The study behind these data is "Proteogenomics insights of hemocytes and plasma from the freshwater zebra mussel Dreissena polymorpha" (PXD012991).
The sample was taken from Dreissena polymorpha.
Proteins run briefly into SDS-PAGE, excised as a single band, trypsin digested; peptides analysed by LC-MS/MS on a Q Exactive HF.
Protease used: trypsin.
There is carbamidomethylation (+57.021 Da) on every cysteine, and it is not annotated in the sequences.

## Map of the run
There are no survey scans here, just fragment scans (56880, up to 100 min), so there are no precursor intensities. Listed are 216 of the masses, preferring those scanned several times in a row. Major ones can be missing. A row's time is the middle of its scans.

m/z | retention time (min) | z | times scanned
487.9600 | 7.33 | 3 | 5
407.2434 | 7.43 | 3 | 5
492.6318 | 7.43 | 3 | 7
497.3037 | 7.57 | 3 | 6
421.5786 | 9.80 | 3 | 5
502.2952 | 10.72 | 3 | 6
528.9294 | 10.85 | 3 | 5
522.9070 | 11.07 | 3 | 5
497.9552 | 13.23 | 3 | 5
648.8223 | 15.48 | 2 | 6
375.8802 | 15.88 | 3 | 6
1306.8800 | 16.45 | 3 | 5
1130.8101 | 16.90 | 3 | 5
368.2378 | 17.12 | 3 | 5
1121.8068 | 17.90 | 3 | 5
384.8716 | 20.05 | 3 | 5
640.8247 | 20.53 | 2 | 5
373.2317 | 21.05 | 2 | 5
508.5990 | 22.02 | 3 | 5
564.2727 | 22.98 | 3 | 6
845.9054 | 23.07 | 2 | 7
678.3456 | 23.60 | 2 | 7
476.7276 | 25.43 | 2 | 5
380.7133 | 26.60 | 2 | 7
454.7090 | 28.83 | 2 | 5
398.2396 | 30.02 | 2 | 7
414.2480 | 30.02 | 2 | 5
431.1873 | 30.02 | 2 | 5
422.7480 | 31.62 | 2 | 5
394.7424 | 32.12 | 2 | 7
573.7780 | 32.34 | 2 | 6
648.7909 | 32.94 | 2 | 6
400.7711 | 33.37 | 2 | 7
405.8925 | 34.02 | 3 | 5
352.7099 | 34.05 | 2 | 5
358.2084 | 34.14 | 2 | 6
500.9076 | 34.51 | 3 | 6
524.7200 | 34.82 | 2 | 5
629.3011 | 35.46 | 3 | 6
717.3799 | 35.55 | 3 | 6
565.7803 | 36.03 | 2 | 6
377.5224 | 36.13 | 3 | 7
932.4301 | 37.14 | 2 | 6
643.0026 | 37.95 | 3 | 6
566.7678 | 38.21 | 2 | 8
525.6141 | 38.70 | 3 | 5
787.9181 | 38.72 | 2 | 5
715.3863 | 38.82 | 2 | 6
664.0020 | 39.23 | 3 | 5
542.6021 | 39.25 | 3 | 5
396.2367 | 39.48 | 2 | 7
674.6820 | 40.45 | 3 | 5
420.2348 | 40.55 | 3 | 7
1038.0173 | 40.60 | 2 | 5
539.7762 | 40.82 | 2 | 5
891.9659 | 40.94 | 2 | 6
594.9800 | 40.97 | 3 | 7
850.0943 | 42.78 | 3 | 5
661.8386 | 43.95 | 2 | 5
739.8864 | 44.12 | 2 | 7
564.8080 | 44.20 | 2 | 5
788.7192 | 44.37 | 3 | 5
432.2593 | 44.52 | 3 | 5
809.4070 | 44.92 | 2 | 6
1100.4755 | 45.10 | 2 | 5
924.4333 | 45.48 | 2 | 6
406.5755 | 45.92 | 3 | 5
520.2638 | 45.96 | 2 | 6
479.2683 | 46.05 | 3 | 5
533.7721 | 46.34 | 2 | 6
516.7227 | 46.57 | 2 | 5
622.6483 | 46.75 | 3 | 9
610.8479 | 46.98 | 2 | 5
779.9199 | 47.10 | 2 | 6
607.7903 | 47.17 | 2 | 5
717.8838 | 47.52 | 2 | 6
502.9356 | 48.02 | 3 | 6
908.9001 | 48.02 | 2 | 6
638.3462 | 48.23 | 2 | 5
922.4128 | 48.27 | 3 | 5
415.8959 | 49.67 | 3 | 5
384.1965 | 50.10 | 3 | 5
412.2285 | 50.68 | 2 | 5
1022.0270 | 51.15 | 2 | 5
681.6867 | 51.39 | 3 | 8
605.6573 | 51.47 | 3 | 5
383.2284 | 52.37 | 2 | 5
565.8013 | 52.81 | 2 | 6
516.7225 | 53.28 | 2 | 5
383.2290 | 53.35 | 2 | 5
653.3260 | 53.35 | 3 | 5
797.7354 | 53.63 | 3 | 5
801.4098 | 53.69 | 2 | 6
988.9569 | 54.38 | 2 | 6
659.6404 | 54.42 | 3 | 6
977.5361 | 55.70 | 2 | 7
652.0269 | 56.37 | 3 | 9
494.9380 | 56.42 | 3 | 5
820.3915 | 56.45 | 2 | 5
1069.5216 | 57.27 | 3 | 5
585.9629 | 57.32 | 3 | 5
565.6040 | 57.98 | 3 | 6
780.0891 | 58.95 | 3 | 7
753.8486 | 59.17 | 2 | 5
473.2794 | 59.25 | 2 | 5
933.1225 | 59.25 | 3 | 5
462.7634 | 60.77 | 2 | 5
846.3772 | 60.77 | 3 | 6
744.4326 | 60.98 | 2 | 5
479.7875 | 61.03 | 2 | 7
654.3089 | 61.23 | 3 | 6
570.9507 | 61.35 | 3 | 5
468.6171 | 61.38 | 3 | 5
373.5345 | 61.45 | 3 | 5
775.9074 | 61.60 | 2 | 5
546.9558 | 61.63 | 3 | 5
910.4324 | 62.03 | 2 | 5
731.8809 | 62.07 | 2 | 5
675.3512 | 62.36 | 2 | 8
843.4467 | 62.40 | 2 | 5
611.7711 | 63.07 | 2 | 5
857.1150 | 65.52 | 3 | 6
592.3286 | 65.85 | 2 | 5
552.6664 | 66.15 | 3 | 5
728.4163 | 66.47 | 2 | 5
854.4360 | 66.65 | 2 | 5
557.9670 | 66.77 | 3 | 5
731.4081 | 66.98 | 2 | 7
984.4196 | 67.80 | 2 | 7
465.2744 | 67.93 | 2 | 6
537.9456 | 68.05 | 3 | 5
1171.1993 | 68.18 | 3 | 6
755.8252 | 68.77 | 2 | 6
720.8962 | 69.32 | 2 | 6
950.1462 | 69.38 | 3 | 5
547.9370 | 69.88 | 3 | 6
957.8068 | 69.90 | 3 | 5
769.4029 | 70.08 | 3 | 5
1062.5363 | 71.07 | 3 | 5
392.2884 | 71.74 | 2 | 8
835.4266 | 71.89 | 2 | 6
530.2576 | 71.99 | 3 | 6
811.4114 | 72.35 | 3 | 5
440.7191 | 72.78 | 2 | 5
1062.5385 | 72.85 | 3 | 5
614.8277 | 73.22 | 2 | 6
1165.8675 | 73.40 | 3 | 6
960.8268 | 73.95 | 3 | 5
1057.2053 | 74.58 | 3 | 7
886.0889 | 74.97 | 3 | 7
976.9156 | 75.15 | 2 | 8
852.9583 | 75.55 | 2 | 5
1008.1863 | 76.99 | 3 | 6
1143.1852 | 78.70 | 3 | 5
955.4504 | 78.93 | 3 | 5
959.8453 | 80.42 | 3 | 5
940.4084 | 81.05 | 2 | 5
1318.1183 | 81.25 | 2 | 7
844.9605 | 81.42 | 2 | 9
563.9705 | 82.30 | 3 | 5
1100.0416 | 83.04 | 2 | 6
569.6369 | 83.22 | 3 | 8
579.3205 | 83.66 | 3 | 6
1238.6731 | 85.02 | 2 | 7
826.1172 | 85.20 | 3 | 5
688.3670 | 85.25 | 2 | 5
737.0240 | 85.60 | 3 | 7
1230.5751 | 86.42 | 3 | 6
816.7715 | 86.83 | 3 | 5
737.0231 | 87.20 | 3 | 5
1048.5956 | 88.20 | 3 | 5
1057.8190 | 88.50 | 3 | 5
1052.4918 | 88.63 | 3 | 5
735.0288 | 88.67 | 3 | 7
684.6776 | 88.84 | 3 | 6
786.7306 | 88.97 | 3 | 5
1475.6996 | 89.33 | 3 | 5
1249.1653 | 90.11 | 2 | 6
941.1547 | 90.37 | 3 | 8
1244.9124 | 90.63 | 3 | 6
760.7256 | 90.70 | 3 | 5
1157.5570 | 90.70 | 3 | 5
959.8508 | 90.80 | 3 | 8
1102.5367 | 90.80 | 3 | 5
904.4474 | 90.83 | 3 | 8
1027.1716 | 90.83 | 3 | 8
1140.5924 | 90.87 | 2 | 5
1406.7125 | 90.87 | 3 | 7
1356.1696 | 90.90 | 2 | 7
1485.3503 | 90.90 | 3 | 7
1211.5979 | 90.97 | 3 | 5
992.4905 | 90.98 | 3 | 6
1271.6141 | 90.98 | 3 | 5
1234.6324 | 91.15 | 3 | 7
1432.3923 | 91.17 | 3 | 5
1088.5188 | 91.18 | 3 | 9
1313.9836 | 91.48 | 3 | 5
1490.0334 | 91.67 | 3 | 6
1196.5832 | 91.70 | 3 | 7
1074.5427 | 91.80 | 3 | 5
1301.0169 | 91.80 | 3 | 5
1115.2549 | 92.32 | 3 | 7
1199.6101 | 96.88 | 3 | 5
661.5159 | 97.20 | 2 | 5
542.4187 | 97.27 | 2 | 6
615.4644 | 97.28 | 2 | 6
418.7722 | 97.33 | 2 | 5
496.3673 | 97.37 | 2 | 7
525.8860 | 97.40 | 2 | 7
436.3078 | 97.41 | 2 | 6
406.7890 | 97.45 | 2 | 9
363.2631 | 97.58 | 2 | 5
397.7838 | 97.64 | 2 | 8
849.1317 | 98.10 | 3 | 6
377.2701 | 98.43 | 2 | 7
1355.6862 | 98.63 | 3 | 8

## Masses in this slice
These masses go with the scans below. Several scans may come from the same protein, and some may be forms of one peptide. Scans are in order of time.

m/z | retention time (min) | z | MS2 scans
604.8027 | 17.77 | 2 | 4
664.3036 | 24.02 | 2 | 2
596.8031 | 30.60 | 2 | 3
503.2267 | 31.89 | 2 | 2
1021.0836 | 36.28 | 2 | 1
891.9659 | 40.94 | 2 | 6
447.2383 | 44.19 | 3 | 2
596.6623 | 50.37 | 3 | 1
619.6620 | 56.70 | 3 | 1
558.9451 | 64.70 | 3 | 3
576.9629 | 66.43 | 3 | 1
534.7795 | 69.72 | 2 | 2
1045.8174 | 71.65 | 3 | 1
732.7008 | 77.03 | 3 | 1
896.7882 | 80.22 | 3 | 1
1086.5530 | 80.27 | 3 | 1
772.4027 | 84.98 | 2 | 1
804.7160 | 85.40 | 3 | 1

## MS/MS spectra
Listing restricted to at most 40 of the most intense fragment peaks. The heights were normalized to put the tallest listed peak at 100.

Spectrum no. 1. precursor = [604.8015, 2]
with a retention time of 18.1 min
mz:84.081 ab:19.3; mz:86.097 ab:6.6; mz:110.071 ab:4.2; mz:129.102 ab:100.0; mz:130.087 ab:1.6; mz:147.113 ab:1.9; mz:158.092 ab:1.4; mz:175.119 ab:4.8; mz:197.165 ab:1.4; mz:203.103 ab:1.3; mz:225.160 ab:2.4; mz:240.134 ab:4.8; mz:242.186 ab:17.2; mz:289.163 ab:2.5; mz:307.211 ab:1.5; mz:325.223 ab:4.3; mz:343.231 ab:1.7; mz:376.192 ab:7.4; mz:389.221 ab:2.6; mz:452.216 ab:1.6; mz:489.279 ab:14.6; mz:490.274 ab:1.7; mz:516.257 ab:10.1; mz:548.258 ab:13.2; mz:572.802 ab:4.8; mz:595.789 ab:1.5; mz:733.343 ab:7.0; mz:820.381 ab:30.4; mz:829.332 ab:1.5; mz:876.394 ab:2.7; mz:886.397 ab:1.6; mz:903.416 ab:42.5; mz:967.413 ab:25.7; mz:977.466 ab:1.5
Matches: {"LKM[+15.9949]SEDLSGGR": "99%"}
From: Actin-related protein 3 (DPMN_061012, A0A9D4C722)
Peak assignments: 84.081 -> K-NH3 immonium | 86.097 -> L/I immonium | 158.092 -> y1-NH3 | 175.119 -> y1 | 225.160 -> b2-NH3 | 242.186 -> b2 | 289.163 -> y3 | 325.223 -> b3-CH4SO | 376.192 -> y4 | 389.221 -> b3 | 452.216 -> b8-NH3^2 | 489.279 -> y5 | 516.257 -> y10-CH4SO^2 | 548.258 -> y10^2 | 572.802 -> prec-CH4SO^2 | 595.789 -> prec-H2O^2 | 733.343 -> y7 | 820.381 -> y8 | 903.416 -> b8-NH3 | 967.413 -> y9 | 977.466 -> b9

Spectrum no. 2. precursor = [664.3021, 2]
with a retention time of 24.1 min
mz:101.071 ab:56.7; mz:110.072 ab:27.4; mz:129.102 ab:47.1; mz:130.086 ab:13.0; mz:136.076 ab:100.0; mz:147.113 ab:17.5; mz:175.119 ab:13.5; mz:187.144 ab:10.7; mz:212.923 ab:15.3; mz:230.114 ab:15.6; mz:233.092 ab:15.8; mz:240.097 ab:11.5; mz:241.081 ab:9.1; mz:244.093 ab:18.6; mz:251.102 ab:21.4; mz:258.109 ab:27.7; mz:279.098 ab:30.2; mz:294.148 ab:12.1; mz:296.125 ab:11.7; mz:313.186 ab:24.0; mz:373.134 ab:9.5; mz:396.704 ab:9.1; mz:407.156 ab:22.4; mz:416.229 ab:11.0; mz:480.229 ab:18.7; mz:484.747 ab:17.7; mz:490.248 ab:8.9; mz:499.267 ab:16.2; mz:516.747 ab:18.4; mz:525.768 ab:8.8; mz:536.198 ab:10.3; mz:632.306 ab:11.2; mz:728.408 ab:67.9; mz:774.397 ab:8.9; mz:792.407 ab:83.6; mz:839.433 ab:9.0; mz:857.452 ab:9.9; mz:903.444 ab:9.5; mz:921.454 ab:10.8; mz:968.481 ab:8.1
Matches: {"YDQEPSKWM[+15.9949]K": "99%"}
From: Actin-related protein 3 (DPMN_061012, A0A9D4C722)
Peak assignments: 101.071 -> Q immonium | 129.102 -> y1-H2O | 130.086 -> y1-NH3 | 136.076 -> Y immonium | 147.113 -> y1 | 230.114 -> QE-CO internal | 240.097 -> QE-H2O internal | 244.093 -> DQ internal | 251.102 -> a2 | 258.109 -> QE internal | 279.098 -> b2 | 294.148 -> y2 | 313.186 -> PSK internal | 373.134 -> DQE internal | 396.704 -> y6^2 | 407.156 -> b3 | 416.229 -> y3-CH4SO | 480.229 -> y3 | 499.267 -> PSKW internal | 516.747 -> y8-NH3^2 | 536.198 -> b4 | 632.306 -> prec-CH4SO^2 | 728.408 -> y6-CH4SO | 774.397 -> y6-H2O | 792.407 -> y6 | 857.452 -> y7-CH4SO | 903.444 -> y7-H2O | 921.454 -> y7

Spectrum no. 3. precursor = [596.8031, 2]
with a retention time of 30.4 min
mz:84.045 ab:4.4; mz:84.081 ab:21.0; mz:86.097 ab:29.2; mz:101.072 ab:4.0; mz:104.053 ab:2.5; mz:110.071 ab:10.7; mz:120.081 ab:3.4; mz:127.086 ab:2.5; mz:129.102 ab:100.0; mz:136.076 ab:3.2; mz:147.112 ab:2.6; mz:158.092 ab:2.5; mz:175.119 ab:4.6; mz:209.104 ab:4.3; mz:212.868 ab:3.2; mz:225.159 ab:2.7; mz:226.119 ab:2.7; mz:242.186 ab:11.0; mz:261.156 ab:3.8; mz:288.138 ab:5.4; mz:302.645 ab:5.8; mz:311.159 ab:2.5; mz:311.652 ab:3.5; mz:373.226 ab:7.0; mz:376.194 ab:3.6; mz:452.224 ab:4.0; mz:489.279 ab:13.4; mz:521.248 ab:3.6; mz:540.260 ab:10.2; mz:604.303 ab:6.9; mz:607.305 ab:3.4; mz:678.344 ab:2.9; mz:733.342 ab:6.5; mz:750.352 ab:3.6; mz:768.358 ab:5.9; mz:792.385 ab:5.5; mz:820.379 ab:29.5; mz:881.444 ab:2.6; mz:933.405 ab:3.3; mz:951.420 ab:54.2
Relative to scan 1, this peptide measures about 16.00 Da lighter. The peaks in common include that scan's b2, y1, y4, y5, y7 and y8. Moved by the same mass, divided by the ion's charge: that scan's b3 to 373.226, y9 to 951.420, y10^2 to 540.260.
Matches: {"LKMSEDLSGGR": "99%"}
From: Actin-related protein 3 (DPMN_061012, A0A9D4C722)
Peak assignments: 84.045 -> E-H2O immonium | 84.081 -> K-NH3 immonium | 86.097 -> L/I immonium | 104.053 -> M immonium | 158.092 -> y1-NH3 | 175.119 -> y1 | 225.159 -> b2-NH3 | 242.186 -> b2 | 373.226 -> b3 | 376.194 -> y4 | 489.279 -> y5 | 540.260 -> y10^2 | 604.303 -> y6 | 733.342 -> y7 | 820.379 -> y8 | 933.405 -> y9-H2O | 951.420 -> y9

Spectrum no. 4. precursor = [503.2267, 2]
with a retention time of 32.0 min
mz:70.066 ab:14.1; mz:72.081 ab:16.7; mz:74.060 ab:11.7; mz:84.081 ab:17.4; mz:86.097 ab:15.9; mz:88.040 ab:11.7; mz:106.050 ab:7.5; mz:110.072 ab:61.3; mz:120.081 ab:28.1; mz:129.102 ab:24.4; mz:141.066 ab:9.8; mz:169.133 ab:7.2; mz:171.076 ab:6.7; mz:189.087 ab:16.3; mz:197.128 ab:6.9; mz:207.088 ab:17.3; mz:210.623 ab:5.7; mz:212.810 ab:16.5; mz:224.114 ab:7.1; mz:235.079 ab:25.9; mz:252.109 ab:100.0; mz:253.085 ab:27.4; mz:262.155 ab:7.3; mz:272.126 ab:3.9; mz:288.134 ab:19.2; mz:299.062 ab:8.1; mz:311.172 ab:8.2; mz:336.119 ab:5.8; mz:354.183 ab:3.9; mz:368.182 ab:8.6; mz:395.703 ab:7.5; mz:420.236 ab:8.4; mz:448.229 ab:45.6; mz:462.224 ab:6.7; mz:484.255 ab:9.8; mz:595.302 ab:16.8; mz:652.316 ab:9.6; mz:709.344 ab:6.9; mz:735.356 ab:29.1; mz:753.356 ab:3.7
Matches: {"HNPVFGTM[+15.9949]S": "99%"}
From: Actin-related protein 3 (DPMN_061012, A0A9D4C722)
Peak assignments: 70.066 -> P immonium | 72.081 -> V immonium | 74.060 -> T immonium | 88.040 -> y1-H2O | 106.050 -> y1 | 110.072 -> H immonium | 120.081 -> F immonium | 169.133 -> PV-CO internal | 189.087 -> y2-CH4SO | 197.128 -> PV internal | 224.114 -> a2 | 235.079 -> b2-NH3 | 252.109 -> b2 | 253.085 -> y2 | 311.172 -> NPV internal | 336.119 -> y3-H2O | 368.182 -> b7-H2O^2 | 420.236 -> a4 | 448.229 -> b4 | 595.302 -> b5 | 652.316 -> b6 | 735.356 -> b7-H2O | 753.356 -> b7

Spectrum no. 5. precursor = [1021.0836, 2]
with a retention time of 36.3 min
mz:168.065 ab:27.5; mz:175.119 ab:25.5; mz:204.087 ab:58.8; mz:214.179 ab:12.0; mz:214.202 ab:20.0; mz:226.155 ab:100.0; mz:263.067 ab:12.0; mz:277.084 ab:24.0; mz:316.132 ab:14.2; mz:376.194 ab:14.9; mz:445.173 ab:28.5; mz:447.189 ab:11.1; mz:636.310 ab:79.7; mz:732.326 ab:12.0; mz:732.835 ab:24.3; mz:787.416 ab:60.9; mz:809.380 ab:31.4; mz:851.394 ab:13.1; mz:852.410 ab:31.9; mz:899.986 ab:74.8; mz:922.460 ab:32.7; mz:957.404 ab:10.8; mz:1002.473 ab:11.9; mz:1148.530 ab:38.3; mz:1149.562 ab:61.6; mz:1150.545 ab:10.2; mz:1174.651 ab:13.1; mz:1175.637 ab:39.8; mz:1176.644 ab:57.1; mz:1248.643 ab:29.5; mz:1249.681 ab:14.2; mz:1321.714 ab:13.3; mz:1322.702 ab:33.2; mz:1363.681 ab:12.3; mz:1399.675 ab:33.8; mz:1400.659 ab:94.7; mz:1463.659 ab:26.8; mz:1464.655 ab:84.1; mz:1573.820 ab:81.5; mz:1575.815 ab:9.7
Matches: {"IKPKPIDVQVITHHMQR picked at isotope +1": "90%"}
From: Actin-related protein 3 (DPMN_061012, A0A9D4C722)
Peak assignments: 175.119 -> y1 | 787.416 -> y13^2 | 809.380 -> y6 | 899.986 -> y15^2 | 922.460 -> y7 | 1248.643 -> y10 | 1363.681 -> y11 | 1573.820 -> y13

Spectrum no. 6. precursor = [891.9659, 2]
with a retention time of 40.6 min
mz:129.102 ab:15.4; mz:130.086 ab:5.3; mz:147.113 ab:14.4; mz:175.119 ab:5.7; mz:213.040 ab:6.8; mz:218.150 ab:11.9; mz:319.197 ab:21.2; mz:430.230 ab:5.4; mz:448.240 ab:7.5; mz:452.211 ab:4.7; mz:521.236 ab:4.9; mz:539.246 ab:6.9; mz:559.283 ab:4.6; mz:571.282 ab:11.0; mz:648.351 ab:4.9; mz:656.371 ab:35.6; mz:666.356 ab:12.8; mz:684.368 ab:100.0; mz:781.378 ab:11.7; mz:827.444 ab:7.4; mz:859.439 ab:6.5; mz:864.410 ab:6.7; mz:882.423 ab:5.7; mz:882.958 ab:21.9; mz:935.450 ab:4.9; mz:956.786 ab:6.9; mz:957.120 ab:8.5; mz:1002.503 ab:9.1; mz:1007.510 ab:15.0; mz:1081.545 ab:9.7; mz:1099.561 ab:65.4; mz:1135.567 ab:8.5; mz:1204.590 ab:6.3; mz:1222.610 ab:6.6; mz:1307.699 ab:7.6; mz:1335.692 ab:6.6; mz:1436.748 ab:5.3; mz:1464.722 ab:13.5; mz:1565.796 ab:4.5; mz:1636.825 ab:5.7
Matches: {"EREVGIPPEQSLETAK": "99%"}
From: Actin-related protein 3 (DPMN_061012, A0A9D4C722)
Peak assignments: 129.102 -> y1-H2O | 130.086 -> y1-NH3 | 147.113 -> y1 | 218.150 -> y2 | 319.197 -> y3 | 430.230 -> y4-H2O | 448.240 -> y4 | 452.211 -> PPEQ internal | 539.246 -> PPEQS internal | 559.283 -> b10-H2O^2 | 571.282 -> b5 | 648.351 -> y6 | 656.371 -> a6 | 666.356 -> b6-H2O | 684.368 -> b6 | 827.444 -> y15^2 | 882.958 -> prec-H2O^2 | 1002.503 -> y9 | 1007.510 -> b9 | 1081.545 -> y10-H2O | 1099.561 -> y10 | 1135.567 -> b10 | 1204.590 -> b11-H2O | 1222.610 -> b11 | 1307.699 -> a12 | 1335.692 -> b12 | 1464.722 -> b13 | 1565.796 -> b14 | 1636.825 -> b15

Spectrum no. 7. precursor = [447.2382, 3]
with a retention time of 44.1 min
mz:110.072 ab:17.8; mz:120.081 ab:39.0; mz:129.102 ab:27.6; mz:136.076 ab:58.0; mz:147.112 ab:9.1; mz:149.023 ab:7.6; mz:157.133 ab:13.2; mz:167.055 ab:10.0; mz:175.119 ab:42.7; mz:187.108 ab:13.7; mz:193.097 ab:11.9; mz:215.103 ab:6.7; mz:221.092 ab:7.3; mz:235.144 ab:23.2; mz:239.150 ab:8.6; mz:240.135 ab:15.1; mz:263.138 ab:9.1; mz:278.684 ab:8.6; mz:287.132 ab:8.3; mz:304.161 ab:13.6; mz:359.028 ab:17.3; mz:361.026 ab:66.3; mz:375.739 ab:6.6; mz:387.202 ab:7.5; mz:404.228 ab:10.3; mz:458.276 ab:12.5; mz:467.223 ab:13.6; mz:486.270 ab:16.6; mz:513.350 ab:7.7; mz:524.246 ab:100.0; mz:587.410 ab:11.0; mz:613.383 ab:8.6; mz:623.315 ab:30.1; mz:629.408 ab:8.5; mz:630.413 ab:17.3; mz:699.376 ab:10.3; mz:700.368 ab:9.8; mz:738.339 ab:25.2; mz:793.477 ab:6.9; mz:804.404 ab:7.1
Matches: {"QKFVVDVGYER": "99%"}
From: Actin-related protein 3 (DPMN_061012, A0A9D4C722)
Peak assignments: 136.076 -> Y immonium | 175.119 -> y1 | 187.108 -> VD-CO internal | 193.097 -> GY-CO internal | 215.103 -> VD internal | 221.092 -> GY internal | 239.150 -> b2-H2O | 240.135 -> b2-NH3 | 287.132 -> y2-NH3 | 304.161 -> y2 | 387.202 -> b3-NH3 | 404.228 -> b3 | 467.223 -> y3 | 486.270 -> b4-NH3 | 524.246 -> y4 | 623.315 -> y5 | 699.376 -> b6-H2O | 700.368 -> b6-NH3 | 738.339 -> y6

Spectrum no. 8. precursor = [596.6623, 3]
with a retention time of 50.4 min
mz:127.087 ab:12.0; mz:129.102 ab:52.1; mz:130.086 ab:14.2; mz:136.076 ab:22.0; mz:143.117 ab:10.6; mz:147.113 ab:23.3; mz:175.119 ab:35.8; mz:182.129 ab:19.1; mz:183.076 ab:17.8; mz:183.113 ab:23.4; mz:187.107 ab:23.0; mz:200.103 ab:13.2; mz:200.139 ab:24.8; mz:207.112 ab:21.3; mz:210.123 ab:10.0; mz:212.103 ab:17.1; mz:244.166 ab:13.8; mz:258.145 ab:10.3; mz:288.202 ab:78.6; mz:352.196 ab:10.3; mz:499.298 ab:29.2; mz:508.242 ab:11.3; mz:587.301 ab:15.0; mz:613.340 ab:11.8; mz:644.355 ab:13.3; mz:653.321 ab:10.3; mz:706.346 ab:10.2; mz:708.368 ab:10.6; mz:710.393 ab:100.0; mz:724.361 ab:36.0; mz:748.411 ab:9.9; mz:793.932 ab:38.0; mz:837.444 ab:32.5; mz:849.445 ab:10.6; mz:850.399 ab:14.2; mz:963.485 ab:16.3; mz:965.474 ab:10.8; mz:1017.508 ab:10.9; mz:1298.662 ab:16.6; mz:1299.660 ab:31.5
Matches: {"TLHATEALLQPNPNIR": "99%"}
From: BAR domain-containing protein (DPMN_151353, A0A9D4J782)
Peak assignments: 175.119 -> y1 | 288.202 -> y2 | 352.196 -> b3 | 499.298 -> y4 | 613.340 -> y5 | 653.321 -> b6 | 706.346 -> b7-H2O | 710.393 -> y6 | 724.361 -> b7 | 837.444 -> b8

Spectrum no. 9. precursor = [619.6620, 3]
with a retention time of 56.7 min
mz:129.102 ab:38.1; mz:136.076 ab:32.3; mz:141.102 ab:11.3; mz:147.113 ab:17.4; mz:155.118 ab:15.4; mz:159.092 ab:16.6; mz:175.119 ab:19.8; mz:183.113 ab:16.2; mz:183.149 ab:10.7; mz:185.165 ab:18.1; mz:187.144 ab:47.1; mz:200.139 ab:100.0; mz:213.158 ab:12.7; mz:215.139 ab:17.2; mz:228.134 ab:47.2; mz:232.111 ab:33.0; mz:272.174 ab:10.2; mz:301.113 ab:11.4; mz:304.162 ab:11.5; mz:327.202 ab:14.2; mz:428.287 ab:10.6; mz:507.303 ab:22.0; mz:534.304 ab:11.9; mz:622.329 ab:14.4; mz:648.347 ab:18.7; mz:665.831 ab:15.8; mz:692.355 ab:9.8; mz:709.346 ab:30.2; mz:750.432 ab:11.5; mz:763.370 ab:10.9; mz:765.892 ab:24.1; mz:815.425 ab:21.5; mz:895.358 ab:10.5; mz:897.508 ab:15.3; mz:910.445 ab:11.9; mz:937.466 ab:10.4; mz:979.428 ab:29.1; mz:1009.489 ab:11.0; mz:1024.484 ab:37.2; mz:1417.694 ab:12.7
Matches: {"NIVLSGGSTMFKDFGRK": "99%"}
From: Actin-related protein 3 (DPMN_061012, A0A9D4C722)
Peak assignments: 129.102 -> y1-H2O | 147.113 -> y1 | 185.165 -> IV-CO internal | 200.139 -> a2 | 213.158 -> IV internal | 228.134 -> b2 | 327.202 -> b3 | 507.303 -> y4 | 622.329 -> y5 | 665.831 -> y12^2 | 709.346 -> y13^2 | 750.432 -> y6 | 765.892 -> y14^2 | 815.425 -> y15^2 | 1417.694 -> y13

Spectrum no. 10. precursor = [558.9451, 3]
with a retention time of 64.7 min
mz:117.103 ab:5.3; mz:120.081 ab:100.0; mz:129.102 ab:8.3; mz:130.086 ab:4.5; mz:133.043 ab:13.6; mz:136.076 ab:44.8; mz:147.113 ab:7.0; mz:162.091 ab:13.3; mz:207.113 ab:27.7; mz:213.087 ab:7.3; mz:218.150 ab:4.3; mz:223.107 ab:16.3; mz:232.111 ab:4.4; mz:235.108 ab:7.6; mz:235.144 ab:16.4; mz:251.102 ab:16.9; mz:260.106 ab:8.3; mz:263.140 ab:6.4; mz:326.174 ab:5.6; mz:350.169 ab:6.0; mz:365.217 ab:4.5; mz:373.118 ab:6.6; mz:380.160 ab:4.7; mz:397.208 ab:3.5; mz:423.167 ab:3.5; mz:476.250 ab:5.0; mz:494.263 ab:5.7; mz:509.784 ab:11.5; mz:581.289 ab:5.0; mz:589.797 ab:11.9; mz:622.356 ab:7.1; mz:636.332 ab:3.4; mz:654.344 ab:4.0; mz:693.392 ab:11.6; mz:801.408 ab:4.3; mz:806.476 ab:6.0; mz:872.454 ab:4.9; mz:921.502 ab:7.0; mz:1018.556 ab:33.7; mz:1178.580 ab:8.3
Matches: {"FSYVCPDIAKEFAK": "99%"}
From: Actin-related protein 3 (DPMN_061012, A0A9D4C722)
Peak assignments: 120.081 -> F immonium | 129.102 -> y1-H2O | 130.086 -> y1-NH3 | 133.043 -> C(cam) immonium | 136.076 -> Y immonium | 147.113 -> y1 | 207.113 -> a2 | 213.087 -> PD internal | 218.150 -> y2 | 223.107 -> SY-CO internal | 232.111 -> VC-CO internal | 235.108 -> b2 | 235.144 -> YV-CO internal | 251.102 -> SY internal | 260.106 -> VC internal | 263.140 -> YV internal | 350.169 -> SYV internal | 365.217 -> y3 | 373.118 -> CPD internal | 380.160 -> b3-H2O | 397.208 -> PDIA internal | 423.167 -> YVC internal | 476.250 -> y4-H2O | 494.263 -> y4 | 509.784 -> y9^2 | 581.289 -> y10-NH3^2 | 589.797 -> y10^2 | 622.356 -> y5 | 654.344 -> PDIAKE internal | 693.392 -> y6 | 806.476 -> y7 | 921.502 -> y8 | 1018.556 -> y9 | 1178.580 -> y10

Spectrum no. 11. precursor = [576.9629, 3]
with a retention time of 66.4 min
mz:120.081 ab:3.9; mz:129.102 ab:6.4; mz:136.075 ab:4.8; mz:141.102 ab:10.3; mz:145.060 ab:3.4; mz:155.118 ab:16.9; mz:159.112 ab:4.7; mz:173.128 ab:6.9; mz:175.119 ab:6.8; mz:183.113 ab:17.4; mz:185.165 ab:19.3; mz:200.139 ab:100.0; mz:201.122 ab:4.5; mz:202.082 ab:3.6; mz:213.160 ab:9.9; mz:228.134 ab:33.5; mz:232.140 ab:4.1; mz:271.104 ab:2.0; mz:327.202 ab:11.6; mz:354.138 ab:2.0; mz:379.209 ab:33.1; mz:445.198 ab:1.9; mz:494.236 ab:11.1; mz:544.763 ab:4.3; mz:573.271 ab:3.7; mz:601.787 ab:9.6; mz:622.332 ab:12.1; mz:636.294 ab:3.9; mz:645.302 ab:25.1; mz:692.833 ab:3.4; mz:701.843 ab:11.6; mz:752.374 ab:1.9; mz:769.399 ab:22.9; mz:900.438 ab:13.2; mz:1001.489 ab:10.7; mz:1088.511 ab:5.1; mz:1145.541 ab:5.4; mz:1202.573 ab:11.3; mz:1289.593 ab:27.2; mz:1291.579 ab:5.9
Compared with scan 9, this peptide measures about 128.10 Da lighter. The peaks in common include scan 9's b2 and b3. Shifted by that mass, divided by the ion's charge: scan 9's y4 to 379.209 (y3 here), y5 to 494.236 (y4 here), y6 to 622.332 (y5 here), y12^2 to 601.787 (y11^2 here), y13 to 1289.593 (y12 here).
Matches: {"NIVLSGGSTMFKDFGR": "99%"}
From: Actin-related protein 3 (DPMN_061012, A0A9D4C722)
Peak assignments: 120.081 -> F immonium | 145.060 -> SG internal | 173.128 -> LS-CO internal | 175.119 -> y1 | 183.113 -> LS-H2O internal | 185.165 -> IV-CO internal | 200.139 -> a2 | 201.122 -> LS internal | 202.082 -> SGG internal | 213.160 -> IV internal | 228.134 -> b2 | 232.140 -> y2 | 327.202 -> b3 | 379.209 -> y3 | 494.236 -> y4 | 544.763 -> y9^2 | 573.271 -> y10^2 | 601.787 -> y11^2 | 622.332 -> y5 | 636.294 -> y12-H2O^2 | 645.302 -> y12^2 | 692.833 -> y13-H2O^2 | 701.843 -> y13^2 | 752.374 -> y6-NH3 | 769.399 -> y6 | 900.438 -> y7 | 1001.489 -> y8 | 1088.511 -> y9 | 1145.541 -> y10 | 1202.573 -> y11 | 1289.593 -> y12

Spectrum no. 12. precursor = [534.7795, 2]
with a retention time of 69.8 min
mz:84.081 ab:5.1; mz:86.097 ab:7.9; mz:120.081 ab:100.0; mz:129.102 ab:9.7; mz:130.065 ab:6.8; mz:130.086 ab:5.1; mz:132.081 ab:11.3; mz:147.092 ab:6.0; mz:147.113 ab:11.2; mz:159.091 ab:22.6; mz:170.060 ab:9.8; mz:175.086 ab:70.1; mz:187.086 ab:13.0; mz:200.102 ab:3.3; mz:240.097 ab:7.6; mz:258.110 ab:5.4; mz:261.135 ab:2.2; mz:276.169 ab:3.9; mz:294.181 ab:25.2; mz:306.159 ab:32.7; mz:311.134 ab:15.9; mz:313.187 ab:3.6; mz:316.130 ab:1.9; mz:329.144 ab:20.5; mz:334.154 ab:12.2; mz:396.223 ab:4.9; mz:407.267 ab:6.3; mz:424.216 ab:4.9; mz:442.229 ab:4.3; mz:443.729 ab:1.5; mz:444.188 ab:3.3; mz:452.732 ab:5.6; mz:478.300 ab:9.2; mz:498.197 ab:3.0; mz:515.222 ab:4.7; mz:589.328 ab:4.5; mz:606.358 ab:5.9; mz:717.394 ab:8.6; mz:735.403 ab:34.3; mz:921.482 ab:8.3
Matches: {"FWEQAIFK": "99%"}
From: Actin-related protein 3 (DPMN_061012, A0A9D4C722)
Peak assignments: 84.081 -> K-NH3 immonium | 86.097 -> L/I immonium | 120.081 -> F immonium | 129.102 -> y1-H2O | 130.086 -> y1-NH3 | 147.113 -> y1 | 159.091 -> W immonium | 200.102 -> QA internal | 240.097 -> EQ-H2O internal | 258.110 -> EQ internal | 276.169 -> y2-H2O | 294.181 -> y2 | 306.159 -> a2 | 311.134 -> EQA-H2O internal | 313.187 -> QAI internal | 316.130 -> WE internal | 329.144 -> EQA internal | 334.154 -> b2 | 407.267 -> y3 | 442.229 -> EQAI internal | 444.188 -> WEQ internal | 452.732 -> y7-NH3^2 | 478.300 -> y4 | 515.222 -> WEQA internal | 589.328 -> y5-NH3 | 606.358 -> y5 | 717.394 -> y6-H2O | 735.403 -> y6 | 921.482 -> y7

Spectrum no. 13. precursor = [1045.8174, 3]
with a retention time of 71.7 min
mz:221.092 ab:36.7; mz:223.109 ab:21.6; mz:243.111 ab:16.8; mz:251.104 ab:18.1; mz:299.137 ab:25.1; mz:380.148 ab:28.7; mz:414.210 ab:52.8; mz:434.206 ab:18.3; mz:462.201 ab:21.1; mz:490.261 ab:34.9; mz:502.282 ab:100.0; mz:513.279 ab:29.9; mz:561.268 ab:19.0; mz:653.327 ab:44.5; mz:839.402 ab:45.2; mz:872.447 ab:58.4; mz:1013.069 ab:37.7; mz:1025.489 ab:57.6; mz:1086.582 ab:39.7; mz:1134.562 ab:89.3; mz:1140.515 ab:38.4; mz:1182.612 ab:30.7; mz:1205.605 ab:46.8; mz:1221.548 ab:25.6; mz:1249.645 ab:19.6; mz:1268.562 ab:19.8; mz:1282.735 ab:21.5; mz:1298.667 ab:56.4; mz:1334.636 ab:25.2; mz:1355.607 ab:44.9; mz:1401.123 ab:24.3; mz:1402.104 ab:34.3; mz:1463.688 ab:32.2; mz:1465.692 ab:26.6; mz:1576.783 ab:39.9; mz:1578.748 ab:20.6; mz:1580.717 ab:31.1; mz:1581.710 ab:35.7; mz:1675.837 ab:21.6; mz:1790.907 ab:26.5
Matches: no reliable match

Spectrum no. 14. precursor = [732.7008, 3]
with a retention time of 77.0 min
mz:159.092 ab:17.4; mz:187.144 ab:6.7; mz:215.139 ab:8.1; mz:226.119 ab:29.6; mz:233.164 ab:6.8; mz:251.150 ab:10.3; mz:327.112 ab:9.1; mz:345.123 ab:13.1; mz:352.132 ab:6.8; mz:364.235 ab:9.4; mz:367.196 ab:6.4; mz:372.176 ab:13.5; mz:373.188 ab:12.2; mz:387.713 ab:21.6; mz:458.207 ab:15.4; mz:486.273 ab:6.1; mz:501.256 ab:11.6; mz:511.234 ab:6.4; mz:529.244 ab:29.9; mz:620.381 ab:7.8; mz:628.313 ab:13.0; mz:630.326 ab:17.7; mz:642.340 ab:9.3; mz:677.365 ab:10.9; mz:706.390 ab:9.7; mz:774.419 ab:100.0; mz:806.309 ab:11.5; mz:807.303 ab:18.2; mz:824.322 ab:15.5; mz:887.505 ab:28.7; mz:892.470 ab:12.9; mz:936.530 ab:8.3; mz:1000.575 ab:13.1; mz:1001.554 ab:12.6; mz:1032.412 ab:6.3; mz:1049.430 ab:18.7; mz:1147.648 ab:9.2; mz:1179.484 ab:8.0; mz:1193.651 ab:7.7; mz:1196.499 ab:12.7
Matches: {"MGYAGNTEPQFIIPSCIAVK": "90%"}
From: Actin-related protein 3 (DPMN_061012, A0A9D4C722)
Peak assignments: 226.119 -> PQ internal | 327.112 -> PSC-H2O internal | 345.123 -> PSC internal | 352.132 -> b3 | 373.188 -> PQF internal | 387.713 -> y7^2 | 458.207 -> IPSC internal | 486.273 -> PQFI internal | 529.244 -> PSCIA internal | 628.313 -> PSCIAV internal | 677.365 -> y6 | 774.419 -> y7 | 806.309 -> b8-H2O | 807.303 -> b8-NH3 | 824.322 -> b8 | 887.505 -> y8 | 1000.575 -> y9 | 1032.412 -> b10-NH3 | 1049.430 -> b10 | 1147.648 -> y10 | 1179.484 -> b11-NH3 | 1196.499 -> b11

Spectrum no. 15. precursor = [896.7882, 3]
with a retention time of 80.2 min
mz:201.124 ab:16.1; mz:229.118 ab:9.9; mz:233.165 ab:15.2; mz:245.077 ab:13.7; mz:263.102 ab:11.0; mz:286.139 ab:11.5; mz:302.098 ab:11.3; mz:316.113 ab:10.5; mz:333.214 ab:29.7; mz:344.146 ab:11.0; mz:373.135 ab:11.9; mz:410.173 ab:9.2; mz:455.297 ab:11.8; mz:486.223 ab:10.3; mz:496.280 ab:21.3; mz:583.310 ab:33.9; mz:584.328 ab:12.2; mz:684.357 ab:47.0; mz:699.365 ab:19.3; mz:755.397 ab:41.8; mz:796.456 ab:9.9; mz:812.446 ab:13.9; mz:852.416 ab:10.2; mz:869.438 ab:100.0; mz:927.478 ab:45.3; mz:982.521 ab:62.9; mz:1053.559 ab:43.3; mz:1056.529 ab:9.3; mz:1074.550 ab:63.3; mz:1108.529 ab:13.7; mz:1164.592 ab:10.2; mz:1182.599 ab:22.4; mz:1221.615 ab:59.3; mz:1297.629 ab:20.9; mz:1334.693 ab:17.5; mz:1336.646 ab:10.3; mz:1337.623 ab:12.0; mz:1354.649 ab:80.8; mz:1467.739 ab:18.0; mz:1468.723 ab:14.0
Matches: {"LGKGVEDLDFFIGDEALNATSYSVK": "99%"}
From: Actin-related protein 3 (DPMN_061012, A0A9D4C722)
Peak assignments: 201.124 -> VE-CO internal | 229.118 -> VE internal | 245.077 -> ED internal | 263.102 -> DF internal | 286.139 -> GVE internal | 302.098 -> GDE internal | 316.113 -> DEA internal | 333.214 -> y3 | 344.146 -> VED internal | 373.135 -> GDEA internal | 410.173 -> DFF internal | 455.297 -> b5 | 496.280 -> y4 | 583.310 -> y5 | 684.357 -> y6 | 699.365 -> b7 | 755.397 -> y7 | 812.446 -> b8 | 852.416 -> y8-NH3 | 869.438 -> y8 | 927.478 -> b9 | 982.521 -> y9 | 1053.559 -> y10 | 1056.529 -> b10-H2O | 1074.550 -> b10 | 1108.529 -> y20-H2O^2 | 1164.592 -> y11-H2O | 1182.599 -> y11 | 1221.615 -> b11 | 1297.629 -> y12 | 1334.693 -> b12 | 1336.646 -> y13-H2O | 1337.623 -> y13-NH3 | 1354.649 -> y13 | 1467.739 -> y14

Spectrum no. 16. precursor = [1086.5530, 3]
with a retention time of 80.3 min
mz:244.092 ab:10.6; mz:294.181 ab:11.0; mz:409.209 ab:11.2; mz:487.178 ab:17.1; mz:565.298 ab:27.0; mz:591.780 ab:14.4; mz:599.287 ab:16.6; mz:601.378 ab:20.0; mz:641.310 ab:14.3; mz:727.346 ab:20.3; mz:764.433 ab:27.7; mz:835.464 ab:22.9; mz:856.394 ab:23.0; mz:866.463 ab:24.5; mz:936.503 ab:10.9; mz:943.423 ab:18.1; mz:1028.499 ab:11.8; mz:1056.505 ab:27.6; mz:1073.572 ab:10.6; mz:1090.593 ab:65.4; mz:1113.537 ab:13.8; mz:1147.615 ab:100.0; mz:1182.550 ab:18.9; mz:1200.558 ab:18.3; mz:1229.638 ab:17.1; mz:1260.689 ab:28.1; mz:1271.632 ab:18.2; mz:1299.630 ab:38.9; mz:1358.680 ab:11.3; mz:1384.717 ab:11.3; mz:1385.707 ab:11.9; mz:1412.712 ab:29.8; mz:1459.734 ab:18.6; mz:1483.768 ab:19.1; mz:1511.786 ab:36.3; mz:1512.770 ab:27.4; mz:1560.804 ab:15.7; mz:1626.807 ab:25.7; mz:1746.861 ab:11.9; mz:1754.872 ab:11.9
Matches: {"DRNNVQESLGSVLVDAGNELGPGTAYGNALVK": "99%"}
From: BAR domain-containing protein (DPMN_151353, A0A9D4J782)
Peak assignments: 244.092 -> NE internal | 565.298 -> y12-H2O^2 | 591.780 -> b11-H2O^2 | 599.287 -> b5 | 601.378 -> y6 | 641.310 -> b12-H2O^2 | 727.346 -> b6 | 764.433 -> y7 | 835.464 -> y8 | 856.394 -> b7 | 936.503 -> y9 | 943.423 -> b8 | 1056.505 -> b9 | 1073.572 -> y11-NH3 | 1090.593 -> y11 | 1113.537 -> b10 | 1147.615 -> y12 | 1182.550 -> b11-H2O | 1200.558 -> b11 | 1260.689 -> y13 | 1271.632 -> a12 | 1299.630 -> b12 | 1384.717 -> a13 | 1412.712 -> b13 | 1511.786 -> b14 | 1560.804 -> y16 | 1626.807 -> b15 | 1746.861 -> y18 | 1754.872 -> b17
Likely co-fragmented peptide: FADDTYTESYISTIGVDFK (2+, m/z 1086.50): 294.181 -> y2 | 409.209 -> y3 | 866.463 -> y8 | 1229.638 -> y11 | 1358.680 -> y12 | 1459.734 -> y13

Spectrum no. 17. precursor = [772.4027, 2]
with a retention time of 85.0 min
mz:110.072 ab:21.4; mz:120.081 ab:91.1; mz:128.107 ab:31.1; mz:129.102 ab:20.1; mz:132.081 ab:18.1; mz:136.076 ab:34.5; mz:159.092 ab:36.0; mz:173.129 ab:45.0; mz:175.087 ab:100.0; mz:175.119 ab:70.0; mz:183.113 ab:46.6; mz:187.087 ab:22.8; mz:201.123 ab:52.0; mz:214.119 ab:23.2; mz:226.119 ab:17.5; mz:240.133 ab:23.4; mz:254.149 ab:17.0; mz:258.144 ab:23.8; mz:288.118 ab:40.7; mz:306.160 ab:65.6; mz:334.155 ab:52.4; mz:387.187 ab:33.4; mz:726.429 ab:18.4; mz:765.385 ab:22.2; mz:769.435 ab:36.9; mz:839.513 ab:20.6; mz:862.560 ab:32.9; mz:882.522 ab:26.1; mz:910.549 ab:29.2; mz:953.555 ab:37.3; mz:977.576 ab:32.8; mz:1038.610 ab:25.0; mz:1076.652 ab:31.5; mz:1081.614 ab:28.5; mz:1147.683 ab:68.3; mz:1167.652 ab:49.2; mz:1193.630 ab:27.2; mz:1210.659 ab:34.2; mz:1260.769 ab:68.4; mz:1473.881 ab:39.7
Compared with scan 12, this peptide measures about 475.25 Da heavier. Shared peaks include that scan's b2. Shifted by that mass: that scan's y2 to 769.435 (y5 here), y3 to 882.522 (y6 here), y4 to 953.555 (y7 here), y5 to 1081.614 (y8 here), y6 to 1210.659 (y9 here).
Matches: {"FWEQAIFK[+43.0058]YLR": "85%"}
From: Actin-related protein 3 (DPMN_061012, A0A9D4C722)
Peak assignments: 120.081 -> F immonium | 136.076 -> Y immonium | 159.092 -> W immonium | 175.119 -> y1 | 306.160 -> a2 | 334.155 -> b2 | 769.435 -> y5 | 882.522 -> y6 | 953.555 -> y7 | 1081.614 -> y8 | 1193.630 -> y9-NH3 | 1210.659 -> y9

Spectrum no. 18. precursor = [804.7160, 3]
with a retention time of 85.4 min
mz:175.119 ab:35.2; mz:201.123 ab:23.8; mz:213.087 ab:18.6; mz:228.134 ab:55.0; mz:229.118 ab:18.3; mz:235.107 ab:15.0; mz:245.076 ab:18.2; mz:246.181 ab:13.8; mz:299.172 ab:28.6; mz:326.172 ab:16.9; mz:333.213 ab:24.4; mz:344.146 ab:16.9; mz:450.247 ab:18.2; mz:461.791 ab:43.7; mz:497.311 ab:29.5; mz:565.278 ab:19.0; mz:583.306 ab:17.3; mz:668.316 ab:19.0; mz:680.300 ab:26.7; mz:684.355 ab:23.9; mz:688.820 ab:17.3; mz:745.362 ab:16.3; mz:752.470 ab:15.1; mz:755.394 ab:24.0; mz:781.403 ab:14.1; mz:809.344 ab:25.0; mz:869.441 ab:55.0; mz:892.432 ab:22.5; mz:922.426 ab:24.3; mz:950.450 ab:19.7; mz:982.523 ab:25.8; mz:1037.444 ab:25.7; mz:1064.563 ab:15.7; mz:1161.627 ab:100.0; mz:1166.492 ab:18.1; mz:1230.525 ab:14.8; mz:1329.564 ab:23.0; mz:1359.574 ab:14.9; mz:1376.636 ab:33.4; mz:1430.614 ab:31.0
Relative to scan 15, this peptide measures about 276.22 Da lighter. Shared peaks include scan 15's y3, y5, y6, y7, y8 and y9.
Matches: {"GVEDLDFFIGDEALNATSYSVK plus a sodium ion in place of a proton (+21.982 Da), site not determined": "90%"}
From: Actin-related protein 3 (DPMN_061012, A0A9D4C722)
Peak assignments: 246.181 -> y2 | 299.172 -> ALN internal | 333.213 -> y3 | 344.146 -> VED internal | 583.306 -> y5 | 680.300 -> y13-NH3^2 | 684.355 -> y6 | 688.820 -> y13^2 | 745.362 -> y14^2 | 755.394 -> y7 | 869.441 -> y8 | 892.432 -> y16^2 | 982.523 -> y9 | 1359.574 -> b12 | 1376.636 -> y13 | 1430.614 -> b13

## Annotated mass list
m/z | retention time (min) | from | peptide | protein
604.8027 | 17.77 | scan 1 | LKM[+15.9949]SEDLSGGR | Actin-related protein 3 (A0A9D4C722)
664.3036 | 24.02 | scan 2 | YDQEPSKWM[+15.9949]K | Actin-related protein 3 (A0A9D4C722)
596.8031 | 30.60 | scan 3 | LKMSEDLSGGR | Actin-related protein 3 (A0A9D4C722)
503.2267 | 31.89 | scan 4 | HNPVFGTM[+15.9949]S | Actin-related protein 3 (A0A9D4C722)
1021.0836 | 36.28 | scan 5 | IKPKPIDVQVITHHMQR picked at isotope +1 | Actin-related protein 3 (A0A9D4C722)
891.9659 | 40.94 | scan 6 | EREVGIPPEQSLETAK | Actin-related protein 3 (A0A9D4C722)
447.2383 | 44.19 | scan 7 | QKFVVDVGYER | Actin-related protein 3 (A0A9D4C722)
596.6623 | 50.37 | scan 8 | TLHATEALLQPNPNIR | BAR domain-containing protein (A0A9D4J782)
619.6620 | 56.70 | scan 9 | NIVLSGGSTMFKDFGRK | Actin-related protein 3 (A0A9D4C722)
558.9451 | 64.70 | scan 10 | FSYVCPDIAKEFAK | Actin-related protein 3 (A0A9D4C722)
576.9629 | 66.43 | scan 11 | NIVLSGGSTMFKDFGR | Actin-related protein 3 (A0A9D4C722)
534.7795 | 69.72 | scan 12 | FWEQAIFK | Actin-related protein 3 (A0A9D4C722)
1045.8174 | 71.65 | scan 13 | unassigned | -
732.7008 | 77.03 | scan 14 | MGYAGNTEPQFIIPSCIAVK | Actin-related protein 3 (A0A9D4C722)
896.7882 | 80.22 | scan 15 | LGKGVEDLDFFIGDEALNATSYSVK | Actin-related protein 3 (A0A9D4C722)
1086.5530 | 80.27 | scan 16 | DRNNVQESLGSVLVDAGNELGPGTAYGNALVK | BAR domain-containing protein (A0A9D4J782)
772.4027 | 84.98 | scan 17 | FWEQAIFK[+43.0058]YLR | Actin-related protein 3 (A0A9D4C722)
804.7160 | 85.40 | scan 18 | GVEDLDFFIGDEALNATSYSVK plus a sodium ion in place of a proton (+21.982 Da), site not determined | Actin-related protein 3 (A0A9D4C722)

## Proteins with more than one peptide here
- Scans 1, 2, 3, 4, 5, 6, 7, 9, 10, 11, 12, 14, 15, 17 and 18: 14 peptides of Actin-related protein 3 (DPMN_061012, A0A9D4C722). These scans cover residues 19-38, 51-75, 92-102, 210-225, 231-254, 265-275, 318-334, 347-374 and 410-418 of its 418 residues.
- Scans 8 and 16: 2 peptides of BAR domain-containing protein (DPMN_151353, A0A9D4J782). These scans cover residues 61-76 and 91-122 of its 255 residues.